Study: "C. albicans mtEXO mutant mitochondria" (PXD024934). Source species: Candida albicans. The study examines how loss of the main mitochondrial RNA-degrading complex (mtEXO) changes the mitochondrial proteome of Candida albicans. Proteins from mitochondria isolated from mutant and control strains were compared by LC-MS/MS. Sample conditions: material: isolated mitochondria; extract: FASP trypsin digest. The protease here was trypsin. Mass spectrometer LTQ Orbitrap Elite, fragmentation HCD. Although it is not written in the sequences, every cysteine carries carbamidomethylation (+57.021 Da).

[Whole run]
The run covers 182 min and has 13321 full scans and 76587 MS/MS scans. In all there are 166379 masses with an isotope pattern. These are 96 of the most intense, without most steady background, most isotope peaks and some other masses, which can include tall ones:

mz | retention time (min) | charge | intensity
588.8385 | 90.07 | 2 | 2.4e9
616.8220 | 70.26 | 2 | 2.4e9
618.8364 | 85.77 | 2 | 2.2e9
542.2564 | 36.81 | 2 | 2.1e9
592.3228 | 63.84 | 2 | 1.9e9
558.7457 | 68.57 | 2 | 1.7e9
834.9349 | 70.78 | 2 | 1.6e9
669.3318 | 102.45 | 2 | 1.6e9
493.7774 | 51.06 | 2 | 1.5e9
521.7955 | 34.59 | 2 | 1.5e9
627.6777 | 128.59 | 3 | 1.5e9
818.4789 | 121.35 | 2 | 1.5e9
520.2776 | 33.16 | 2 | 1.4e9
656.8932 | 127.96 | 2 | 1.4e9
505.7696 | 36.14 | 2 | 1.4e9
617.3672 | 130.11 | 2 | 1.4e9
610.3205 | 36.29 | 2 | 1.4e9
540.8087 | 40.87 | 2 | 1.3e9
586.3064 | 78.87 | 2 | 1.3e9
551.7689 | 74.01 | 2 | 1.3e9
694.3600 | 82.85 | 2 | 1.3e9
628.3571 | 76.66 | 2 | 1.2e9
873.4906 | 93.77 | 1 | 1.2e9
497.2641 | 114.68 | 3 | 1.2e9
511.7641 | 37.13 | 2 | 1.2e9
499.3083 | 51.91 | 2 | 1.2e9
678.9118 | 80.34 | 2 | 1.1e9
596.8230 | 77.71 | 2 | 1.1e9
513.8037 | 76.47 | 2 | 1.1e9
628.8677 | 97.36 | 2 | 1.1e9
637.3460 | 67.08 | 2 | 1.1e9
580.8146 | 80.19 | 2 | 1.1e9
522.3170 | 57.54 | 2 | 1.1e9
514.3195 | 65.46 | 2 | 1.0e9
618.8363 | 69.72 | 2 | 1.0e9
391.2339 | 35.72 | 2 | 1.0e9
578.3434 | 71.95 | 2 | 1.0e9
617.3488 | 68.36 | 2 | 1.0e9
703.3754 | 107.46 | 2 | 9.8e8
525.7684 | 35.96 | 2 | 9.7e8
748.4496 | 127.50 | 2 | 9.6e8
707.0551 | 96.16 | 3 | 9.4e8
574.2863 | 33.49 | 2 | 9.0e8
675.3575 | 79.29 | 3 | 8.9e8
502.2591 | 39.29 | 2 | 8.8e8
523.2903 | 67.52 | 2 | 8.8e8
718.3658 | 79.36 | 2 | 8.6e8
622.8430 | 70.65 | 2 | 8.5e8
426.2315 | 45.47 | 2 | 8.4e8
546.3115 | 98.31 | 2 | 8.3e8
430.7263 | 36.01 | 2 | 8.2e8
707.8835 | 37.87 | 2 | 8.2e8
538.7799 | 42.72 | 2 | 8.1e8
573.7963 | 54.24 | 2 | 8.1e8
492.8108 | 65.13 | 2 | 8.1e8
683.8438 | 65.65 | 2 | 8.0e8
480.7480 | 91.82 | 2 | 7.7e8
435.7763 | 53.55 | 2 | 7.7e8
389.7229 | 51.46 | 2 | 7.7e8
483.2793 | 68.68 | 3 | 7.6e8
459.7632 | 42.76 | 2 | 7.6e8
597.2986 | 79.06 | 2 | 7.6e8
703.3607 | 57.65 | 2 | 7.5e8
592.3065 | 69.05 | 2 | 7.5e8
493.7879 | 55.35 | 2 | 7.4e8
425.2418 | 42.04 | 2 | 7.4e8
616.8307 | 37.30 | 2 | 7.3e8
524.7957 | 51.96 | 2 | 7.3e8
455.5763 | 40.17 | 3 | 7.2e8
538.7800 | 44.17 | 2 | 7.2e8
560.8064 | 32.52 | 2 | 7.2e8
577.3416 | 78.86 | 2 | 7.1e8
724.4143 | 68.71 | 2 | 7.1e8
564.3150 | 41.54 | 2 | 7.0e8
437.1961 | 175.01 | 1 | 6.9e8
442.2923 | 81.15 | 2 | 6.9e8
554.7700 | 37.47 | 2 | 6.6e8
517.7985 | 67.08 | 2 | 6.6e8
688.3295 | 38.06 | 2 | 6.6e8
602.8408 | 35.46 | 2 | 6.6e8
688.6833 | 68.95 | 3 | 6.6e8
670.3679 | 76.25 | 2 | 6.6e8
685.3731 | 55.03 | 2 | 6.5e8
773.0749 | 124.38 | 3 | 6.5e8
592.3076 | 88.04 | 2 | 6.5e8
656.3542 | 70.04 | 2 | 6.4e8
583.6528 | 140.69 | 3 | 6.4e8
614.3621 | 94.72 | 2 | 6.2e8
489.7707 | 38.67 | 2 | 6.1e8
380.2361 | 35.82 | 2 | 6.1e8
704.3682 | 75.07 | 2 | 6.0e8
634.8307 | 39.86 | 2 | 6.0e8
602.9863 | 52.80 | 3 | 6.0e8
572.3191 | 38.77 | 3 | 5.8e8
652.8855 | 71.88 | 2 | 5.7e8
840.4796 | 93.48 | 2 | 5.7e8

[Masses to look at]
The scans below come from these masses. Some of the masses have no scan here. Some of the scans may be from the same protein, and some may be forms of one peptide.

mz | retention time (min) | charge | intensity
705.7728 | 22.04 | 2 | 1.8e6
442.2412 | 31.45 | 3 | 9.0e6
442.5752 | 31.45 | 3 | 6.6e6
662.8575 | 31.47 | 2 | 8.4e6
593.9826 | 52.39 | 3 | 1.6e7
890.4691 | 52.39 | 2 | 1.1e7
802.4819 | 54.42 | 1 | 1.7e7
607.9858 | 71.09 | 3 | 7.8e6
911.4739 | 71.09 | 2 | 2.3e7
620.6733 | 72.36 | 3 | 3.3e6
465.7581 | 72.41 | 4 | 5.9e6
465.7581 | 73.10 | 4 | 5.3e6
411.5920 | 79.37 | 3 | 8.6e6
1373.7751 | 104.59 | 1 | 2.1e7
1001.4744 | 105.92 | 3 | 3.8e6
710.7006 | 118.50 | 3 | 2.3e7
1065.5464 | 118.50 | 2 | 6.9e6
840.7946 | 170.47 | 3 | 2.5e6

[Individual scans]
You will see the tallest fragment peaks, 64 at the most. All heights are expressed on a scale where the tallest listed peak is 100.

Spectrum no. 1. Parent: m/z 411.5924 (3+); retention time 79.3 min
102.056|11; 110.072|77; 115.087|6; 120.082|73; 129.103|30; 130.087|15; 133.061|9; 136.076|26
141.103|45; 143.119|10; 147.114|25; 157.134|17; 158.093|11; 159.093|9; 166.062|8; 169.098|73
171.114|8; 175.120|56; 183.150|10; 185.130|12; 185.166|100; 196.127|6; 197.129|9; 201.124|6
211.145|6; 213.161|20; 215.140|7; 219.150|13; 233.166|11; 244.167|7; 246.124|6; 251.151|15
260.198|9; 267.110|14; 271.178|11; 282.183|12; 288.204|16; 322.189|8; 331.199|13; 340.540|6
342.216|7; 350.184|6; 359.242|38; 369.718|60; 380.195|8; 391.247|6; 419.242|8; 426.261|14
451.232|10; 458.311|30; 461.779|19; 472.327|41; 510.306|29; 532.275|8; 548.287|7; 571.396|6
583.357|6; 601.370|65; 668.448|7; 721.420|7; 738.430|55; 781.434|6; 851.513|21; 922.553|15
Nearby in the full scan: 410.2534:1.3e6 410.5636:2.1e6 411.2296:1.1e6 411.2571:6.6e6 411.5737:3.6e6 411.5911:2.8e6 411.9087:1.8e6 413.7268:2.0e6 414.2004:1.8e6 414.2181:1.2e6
Assignment: VLPALHEIAIR as its M+1 isotope
Probability correct: 99%
From: 4a-hydroxytetrahydrobiopterin dehydratase (PHHB, Q5ACY8)
Labelled peaks:
175.120	y1
288.204	y2
359.242	y3
472.327	y4
601.370	y5
738.430	y6
369.718	y6²⁺
851.513	y7
426.261	y7²⁺
922.553	y8
461.779	y8²⁺
510.306	y9²⁺
340.540	y9³⁺
213.161	b2
158.093	y1-NH3
271.178	y2-NH3
342.216	y3-NH3
583.357	y5-H2O
185.166	a2
141.103	PA-CO internal
157.134	AL-CO internal
169.098	PA internal
183.150	LP-CO internal
185.130	AL internal
211.145	LP internal
251.151	LH internal
267.110	HE internal
282.183	LPA internal
322.189	ALH internal
380.195	LHE internal
419.242	PALH internal
451.232	ALHE internal
548.287	PALHE internal
102.056	immonium E
110.072	immonium H

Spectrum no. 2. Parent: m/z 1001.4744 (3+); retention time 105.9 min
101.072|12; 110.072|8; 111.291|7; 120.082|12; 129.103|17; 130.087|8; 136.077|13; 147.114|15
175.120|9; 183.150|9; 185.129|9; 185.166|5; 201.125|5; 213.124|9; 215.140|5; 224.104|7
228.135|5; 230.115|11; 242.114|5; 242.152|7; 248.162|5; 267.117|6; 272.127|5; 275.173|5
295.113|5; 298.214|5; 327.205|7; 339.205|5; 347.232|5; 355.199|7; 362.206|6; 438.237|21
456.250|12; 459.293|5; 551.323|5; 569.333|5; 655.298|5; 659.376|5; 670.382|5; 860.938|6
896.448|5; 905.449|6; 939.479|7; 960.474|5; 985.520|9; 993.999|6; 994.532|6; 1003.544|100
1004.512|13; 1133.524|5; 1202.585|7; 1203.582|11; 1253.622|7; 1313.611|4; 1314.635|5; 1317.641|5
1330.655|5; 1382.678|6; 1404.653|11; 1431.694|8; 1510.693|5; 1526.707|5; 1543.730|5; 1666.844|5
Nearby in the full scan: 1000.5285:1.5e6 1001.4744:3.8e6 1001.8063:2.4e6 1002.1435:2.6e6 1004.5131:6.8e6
Assignment: VDIQLTTHDSDNSVTQDDLDMAEAIQK
Probability correct: 90%
From: 4a-hydroxytetrahydrobiopterin dehydratase (PHHB, Q5ACY8)
Labelled peaks:
147.114	y1
275.173	y2
459.293	y4
659.376	y6
905.449	y8
456.250	b4
569.333	b5
670.382	b6
129.103	y1-H2O
130.087	y1-NH3
438.237	b4-H2O
551.323	b5-H2O
101.072	immonium Q
110.072	immonium H

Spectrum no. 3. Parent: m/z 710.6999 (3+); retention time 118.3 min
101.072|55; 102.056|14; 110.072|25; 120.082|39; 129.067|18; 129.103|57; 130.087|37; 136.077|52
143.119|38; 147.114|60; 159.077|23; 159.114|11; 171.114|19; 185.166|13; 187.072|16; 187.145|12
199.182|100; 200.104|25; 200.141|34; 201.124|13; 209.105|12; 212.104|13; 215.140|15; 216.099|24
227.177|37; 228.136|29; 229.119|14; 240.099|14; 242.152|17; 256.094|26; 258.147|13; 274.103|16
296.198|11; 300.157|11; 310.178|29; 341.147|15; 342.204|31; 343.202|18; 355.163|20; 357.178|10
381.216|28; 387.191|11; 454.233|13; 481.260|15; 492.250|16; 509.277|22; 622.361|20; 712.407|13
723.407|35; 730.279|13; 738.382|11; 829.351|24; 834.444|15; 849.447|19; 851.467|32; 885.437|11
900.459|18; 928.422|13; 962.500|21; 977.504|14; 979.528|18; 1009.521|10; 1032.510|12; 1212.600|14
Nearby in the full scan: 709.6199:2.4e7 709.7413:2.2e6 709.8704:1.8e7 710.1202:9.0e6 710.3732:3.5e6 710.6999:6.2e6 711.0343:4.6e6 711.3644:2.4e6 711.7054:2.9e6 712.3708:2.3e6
Assignment: QGLENINQLGYPHWSFVK
Probability correct: 60%
Lower-ranked matches: ISLKSGHGDNSNTMANLDKK 10%
The evidence is split between these peptides.
From: 4a-hydroxytetrahydrobiopterin dehydratase (PHHB, Q5ACY8), if the peptide is right
Labelled peaks (first sequence):
147.114	y1
900.459	y7
738.382	y12²⁺
129.103	y1-H2O
130.087	y1-NH3
1212.600	b11-H2O
101.072	a1
300.157	GLE internal
357.178	LEN internal
102.056	immonium E
110.072	immonium H
120.082	immonium F
136.077	immonium Y
Likely interfering peptide: LLDASVVGQEHYDVATGVQQTLQAYK [z=4] - b2 227.177, y2 310.178, b3 342.204, y3 381.216, y5 622.361, y6 723.407, y7 851.467, y8 979.528

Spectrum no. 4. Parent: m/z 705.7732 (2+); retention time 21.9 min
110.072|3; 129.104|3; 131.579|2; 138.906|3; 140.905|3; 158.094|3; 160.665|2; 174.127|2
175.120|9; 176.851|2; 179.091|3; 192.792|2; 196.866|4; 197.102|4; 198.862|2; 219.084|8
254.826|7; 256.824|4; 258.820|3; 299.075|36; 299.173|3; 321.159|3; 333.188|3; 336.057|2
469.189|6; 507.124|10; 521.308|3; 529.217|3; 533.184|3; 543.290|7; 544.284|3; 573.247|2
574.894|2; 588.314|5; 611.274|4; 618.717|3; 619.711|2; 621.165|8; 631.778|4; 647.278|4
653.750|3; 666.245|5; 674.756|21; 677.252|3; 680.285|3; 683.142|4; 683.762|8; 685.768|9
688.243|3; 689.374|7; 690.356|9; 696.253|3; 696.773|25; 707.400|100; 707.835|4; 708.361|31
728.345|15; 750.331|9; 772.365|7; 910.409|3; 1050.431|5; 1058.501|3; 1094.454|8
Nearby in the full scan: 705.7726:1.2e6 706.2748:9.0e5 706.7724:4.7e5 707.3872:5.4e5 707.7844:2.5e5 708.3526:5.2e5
Assignment: no reliable match

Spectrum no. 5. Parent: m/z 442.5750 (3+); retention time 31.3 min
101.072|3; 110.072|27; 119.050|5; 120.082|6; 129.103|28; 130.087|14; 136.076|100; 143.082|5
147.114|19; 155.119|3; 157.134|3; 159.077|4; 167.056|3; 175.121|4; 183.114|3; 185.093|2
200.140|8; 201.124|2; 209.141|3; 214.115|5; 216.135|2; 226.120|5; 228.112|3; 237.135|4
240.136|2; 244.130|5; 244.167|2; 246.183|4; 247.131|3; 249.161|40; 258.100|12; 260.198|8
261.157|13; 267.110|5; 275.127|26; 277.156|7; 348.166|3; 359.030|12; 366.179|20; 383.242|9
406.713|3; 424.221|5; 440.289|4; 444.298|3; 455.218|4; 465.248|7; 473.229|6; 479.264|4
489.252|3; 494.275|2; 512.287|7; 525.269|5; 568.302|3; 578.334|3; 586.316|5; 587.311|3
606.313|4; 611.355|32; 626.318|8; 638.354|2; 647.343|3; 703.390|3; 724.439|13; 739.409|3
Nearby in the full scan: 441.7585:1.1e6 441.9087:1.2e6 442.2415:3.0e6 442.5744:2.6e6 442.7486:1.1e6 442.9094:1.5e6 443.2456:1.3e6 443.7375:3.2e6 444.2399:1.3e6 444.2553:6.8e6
Assignment: HHPTIITTYNK as its M+1 isotope
Probability correct: 99%
From: 4a-hydroxytetrahydrobiopterin dehydratase (PHHB, Q5ACY8)
Labelled peaks:
147.114	y1
261.157	y2
424.221	y3
525.269	y4
626.318	y5
739.409	y6
275.127	b2
473.229	b4
586.316	b5
129.103	y1-H2O
130.087	y1-NH3
244.130	y2-NH3
455.218	b4-H2O
228.112	b4-H2O²⁺
568.302	b5-H2O
247.131	a2
110.072	immonium H
136.076	immonium Y

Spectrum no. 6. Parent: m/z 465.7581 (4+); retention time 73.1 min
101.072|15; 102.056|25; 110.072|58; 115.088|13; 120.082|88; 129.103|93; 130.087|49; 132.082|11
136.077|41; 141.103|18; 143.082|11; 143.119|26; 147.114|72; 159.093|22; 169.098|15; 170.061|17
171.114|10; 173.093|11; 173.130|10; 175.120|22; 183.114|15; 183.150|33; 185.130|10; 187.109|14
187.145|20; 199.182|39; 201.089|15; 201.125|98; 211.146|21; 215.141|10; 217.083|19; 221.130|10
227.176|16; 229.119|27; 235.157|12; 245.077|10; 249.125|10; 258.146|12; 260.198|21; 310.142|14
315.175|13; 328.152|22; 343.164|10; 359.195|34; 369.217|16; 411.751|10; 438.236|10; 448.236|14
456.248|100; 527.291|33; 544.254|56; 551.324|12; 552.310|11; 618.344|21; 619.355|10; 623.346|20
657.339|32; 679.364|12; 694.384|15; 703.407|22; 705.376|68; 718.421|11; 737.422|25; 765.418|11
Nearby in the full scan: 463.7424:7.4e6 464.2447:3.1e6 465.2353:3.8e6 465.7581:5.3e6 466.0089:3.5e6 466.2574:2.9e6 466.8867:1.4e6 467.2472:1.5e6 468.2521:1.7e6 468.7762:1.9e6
Assignment: LDEPPAHVLTVHYQLK
Probability correct: 90%
From: 4a-hydroxytetrahydrobiopterin dehydratase (PHHB, Q5ACY8)
Labelled peaks:
147.114	y1
260.198	y2
551.324	y4
619.355	y10²⁺
703.407	y12²⁺
229.119	b2
129.103	y1-H2O
130.087	y1-NH3
201.125	a2
101.072	immonium Q
102.056	immonium E
110.072	immonium H
136.077	immonium Y

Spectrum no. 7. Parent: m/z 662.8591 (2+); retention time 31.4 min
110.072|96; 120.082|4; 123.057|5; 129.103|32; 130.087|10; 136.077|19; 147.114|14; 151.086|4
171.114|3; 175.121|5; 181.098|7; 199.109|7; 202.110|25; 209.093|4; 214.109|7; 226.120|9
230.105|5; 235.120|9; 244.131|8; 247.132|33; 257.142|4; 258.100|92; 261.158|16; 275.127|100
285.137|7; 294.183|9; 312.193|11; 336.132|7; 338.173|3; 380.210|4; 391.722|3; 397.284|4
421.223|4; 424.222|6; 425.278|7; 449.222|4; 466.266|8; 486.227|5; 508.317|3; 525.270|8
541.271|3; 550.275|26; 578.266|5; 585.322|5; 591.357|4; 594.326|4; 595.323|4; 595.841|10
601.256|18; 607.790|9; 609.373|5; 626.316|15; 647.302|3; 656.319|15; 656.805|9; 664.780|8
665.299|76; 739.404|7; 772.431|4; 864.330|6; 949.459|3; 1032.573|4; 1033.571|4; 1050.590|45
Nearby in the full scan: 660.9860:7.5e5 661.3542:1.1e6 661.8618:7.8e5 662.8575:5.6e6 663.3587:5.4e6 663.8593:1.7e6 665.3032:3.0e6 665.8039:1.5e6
Assignment: HHPTIITTYNK
Probability correct: 99%
From: 4a-hydroxytetrahydrobiopterin dehydratase (PHHB, Q5ACY8)
Labelled peaks:
147.114	y1
261.158	y2
424.222	y3
525.270	y4
626.316	y5
739.404	y6
1050.590	y9
594.326	y10²⁺
275.127	b2
129.103	y1-H2O
130.087	y1-NH3
244.131	y2-NH3
1032.573	y9-H2O
1033.571	y9-NH3
585.322	y10-H2O²⁺
391.722	b7-H2O²⁺
247.132	a2
171.114	PT-CO internal
181.098	PT-H2O internal
199.109	PT internal
235.120	HP internal
294.183	PTI-H2O internal
312.193	PTI internal
425.278	PTII internal
110.072	immonium H
136.077	immonium Y

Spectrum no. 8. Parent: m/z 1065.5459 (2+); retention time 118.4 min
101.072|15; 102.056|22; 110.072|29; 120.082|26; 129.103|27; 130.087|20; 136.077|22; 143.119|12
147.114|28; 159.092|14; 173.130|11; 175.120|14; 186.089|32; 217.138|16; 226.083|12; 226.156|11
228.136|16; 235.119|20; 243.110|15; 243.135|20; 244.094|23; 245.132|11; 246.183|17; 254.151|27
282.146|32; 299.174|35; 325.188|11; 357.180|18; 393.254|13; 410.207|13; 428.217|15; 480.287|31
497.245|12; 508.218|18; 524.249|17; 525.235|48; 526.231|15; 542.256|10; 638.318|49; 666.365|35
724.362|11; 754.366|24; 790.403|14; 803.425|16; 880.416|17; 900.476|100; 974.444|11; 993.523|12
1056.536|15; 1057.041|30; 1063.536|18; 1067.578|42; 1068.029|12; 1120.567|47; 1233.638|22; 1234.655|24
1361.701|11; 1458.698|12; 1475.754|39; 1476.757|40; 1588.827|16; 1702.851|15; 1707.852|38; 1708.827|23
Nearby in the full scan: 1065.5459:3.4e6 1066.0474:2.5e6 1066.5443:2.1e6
Assignment: QGLENINQLGYPHWSFVK
Probability correct: 99%
From: 4a-hydroxytetrahydrobiopterin dehydratase (PHHB, Q5ACY8)
Labelled peaks:
147.114	y1
246.183	y2
393.254	y3
480.287	y4
666.365	y5
803.425	y6
900.476	y7
1063.536	y8
1120.567	y9
1233.638	y10
1361.701	y11
1475.754	y12
1588.827	y13
1702.851	y14
186.089	b2
299.174	b3
428.217	b4
542.256	b5
129.103	y1-H2O
130.087	y1-NH3
1458.698	y12-NH3
282.146	b3-NH3
410.207	b4-H2O
524.249	b5-H2O
525.235	b5-NH3
638.318	b6-NH3
880.416	b8-NH3
993.523	b9-NH3
724.362	b13-NH3²⁺
101.072	a1
1056.536	parent-H2O²⁺
1057.041	parent-NH3²⁺
226.083	EN-H2O internal
228.136	NI internal
235.119	PH internal
243.110	NQ internal
243.135	LE internal
244.094	EN internal
357.180	LEN internal
102.056	immonium E
110.072	immonium H
120.082	immonium F
136.077	immonium Y
159.092	immonium W
1476.757	y12 13C

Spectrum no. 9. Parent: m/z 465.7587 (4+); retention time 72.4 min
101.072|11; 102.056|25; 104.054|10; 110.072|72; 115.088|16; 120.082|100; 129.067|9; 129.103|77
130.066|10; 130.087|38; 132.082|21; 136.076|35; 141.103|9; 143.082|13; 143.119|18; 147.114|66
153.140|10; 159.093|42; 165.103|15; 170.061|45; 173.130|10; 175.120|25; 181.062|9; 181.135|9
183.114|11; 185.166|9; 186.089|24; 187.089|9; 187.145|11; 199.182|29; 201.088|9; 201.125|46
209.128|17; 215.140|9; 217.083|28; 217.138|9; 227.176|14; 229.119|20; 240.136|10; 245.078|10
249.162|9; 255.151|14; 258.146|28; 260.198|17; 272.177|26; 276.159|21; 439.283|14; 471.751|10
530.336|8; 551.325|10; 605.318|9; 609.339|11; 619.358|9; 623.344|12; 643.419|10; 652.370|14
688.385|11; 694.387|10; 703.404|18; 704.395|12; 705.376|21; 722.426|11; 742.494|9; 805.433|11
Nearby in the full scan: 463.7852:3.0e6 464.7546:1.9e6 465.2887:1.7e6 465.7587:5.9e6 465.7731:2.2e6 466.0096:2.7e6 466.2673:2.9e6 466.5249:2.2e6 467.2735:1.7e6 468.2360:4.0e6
Same precursor as scan 6. Shared peaks include scan 6's b2, y1, y2, y4, y10²⁺ and y12²⁺.
Assignment: LDEPPAHVLTVHYQLK
Probability correct: 90%
From: 4a-hydroxytetrahydrobiopterin dehydratase (PHHB, Q5ACY8)
Labelled peaks:
147.114	y1
260.198	y2
551.325	y4
688.385	y5
619.358	y10²⁺
703.404	y12²⁺
229.119	b2
129.103	y1-H2O
130.087	y1-NH3
201.125	a2
101.072	immonium Q
102.056	immonium E
110.072	immonium H
136.076	immonium Y

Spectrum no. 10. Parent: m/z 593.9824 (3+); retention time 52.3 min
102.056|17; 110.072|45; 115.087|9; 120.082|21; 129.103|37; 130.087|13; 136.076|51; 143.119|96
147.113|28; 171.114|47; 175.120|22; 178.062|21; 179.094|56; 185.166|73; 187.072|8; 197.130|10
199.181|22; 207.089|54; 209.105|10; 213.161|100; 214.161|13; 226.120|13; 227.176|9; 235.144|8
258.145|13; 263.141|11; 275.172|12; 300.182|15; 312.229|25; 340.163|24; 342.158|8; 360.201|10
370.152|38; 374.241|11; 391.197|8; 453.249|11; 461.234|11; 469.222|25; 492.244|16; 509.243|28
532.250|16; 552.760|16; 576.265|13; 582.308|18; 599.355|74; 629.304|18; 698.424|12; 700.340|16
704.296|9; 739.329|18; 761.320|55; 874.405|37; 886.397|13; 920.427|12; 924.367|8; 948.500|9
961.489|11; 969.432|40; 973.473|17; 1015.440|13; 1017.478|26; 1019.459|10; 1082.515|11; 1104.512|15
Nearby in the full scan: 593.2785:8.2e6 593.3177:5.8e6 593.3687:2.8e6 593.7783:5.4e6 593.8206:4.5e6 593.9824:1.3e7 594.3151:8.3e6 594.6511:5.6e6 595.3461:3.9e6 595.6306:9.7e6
Assignment: AAVDHSTTGEIVPQNIK
Probability correct: 90%
From: Septin (CDC3, A0A1D8PD83)
Labelled peaks:
147.113	y1
374.241	y3
599.355	y5
300.182	y5²⁺
698.424	y6
969.432	b10
1082.515	b11
129.103	y1-H2O
130.087	y1-NH3
115.087	a2
102.056	immonium E
110.072	immonium H
Likely interfering peptide: VLVLGGDGDNAR [z=2] - y1 175.120, b2 213.161, b3 312.229, y3 360.201, y5 532.250, y7 704.296, y8 761.320, y9 874.405, y10 973.473

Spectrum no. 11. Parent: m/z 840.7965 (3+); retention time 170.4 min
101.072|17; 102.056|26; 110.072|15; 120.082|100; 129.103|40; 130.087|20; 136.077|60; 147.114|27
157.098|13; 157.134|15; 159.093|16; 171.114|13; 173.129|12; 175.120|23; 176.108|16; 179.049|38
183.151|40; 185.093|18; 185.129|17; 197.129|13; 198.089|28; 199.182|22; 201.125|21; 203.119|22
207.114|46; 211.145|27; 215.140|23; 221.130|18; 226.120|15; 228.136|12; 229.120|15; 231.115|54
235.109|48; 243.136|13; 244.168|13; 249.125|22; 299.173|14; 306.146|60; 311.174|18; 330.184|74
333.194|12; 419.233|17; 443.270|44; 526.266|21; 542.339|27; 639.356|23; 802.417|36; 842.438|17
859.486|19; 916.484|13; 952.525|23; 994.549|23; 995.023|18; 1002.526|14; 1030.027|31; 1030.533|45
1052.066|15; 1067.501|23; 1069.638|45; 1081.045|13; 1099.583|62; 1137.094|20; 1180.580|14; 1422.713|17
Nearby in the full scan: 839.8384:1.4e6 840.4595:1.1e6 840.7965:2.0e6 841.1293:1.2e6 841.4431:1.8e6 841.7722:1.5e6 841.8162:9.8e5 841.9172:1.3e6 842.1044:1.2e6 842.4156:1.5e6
Assignment: none found

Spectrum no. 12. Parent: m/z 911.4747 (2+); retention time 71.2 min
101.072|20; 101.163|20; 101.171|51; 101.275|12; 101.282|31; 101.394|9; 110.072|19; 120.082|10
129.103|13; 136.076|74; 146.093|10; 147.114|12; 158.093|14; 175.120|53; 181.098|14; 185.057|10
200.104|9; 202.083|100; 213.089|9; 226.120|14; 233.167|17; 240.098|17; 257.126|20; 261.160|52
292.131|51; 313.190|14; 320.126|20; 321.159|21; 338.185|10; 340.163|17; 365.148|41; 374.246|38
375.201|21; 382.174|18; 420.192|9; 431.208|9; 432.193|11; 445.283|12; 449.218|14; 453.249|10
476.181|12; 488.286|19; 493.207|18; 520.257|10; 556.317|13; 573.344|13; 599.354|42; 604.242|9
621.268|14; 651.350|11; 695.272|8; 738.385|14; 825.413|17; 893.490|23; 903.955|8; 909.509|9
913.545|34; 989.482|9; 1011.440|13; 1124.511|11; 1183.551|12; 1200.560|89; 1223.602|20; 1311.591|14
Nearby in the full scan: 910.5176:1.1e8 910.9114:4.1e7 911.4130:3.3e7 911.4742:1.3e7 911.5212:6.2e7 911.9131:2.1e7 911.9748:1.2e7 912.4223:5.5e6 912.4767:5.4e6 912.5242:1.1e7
Against scan 10, the neutral mass is about 42.01 Da heavier. The peaks in common include that scan's y1, y3 and y5. Shifted by that mass: scan 10's b10 to 1011.440, b11 to 1124.511.
Assignment: [Acetyl]-AAVDHSTTGEIVPQNIK
Probability correct: 90%
From: Septin (CDC3, A0A1D8PD83)
Labelled peaks:
147.114	y1
374.246	y3
599.354	y5
1011.440	b10
1124.511	b11
1223.602	b12
129.103	y1-H2O
101.072	immonium Q
110.072	immonium H

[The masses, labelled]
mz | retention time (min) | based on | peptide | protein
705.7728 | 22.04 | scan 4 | unlabelled | -
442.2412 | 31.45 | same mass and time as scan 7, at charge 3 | HHPTIITTYNK | PHHB
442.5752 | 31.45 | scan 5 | HHPTIITTYNK as its M+1 isotope | PHHB
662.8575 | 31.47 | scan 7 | HHPTIITTYNK | PHHB
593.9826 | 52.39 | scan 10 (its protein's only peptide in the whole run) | AAVDHSTTGEIVPQNIK | CDC3 (rests on one peptide)
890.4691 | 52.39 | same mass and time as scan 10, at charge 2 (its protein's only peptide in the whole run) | AAVDHSTTGEIVPQNIK | CDC3 (rests on one peptide)
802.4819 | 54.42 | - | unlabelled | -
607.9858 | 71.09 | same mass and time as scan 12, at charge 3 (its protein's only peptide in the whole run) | [Acetyl]-AAVDHSTTGEIVPQNIK | CDC3 (rests on one peptide)
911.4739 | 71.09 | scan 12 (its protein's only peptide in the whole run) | [Acetyl]-AAVDHSTTGEIVPQNIK | CDC3 (rests on one peptide)
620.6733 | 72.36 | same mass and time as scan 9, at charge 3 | LDEPPAHVLTVHYQLK | PHHB
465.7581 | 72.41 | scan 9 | LDEPPAHVLTVHYQLK | PHHB
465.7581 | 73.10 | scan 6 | LDEPPAHVLTVHYQLK | PHHB
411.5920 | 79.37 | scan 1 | VLPALHEIAIR as its M+1 isotope | PHHB
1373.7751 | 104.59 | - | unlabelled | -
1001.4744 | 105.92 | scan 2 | VDIQLTTHDSDNSVTQDDLDMAEAIQK | PHHB
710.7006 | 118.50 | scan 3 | QGLENINQLGYPHWSFVK (uncertain) | PHHB, if the peptide is right
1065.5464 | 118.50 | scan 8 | QGLENINQLGYPHWSFVK | PHHB
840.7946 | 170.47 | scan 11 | unlabelled | -

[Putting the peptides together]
- Scans 1, 2, 5, 6, 7, 8 and 9: 5 peptides of 4a-hydroxytetrahydrobiopterin dehydratase (PHHB, Q5ACY8). These scans cover residues 5-49 and 70-107 of its 114 residues. Scan 3 may belong here too.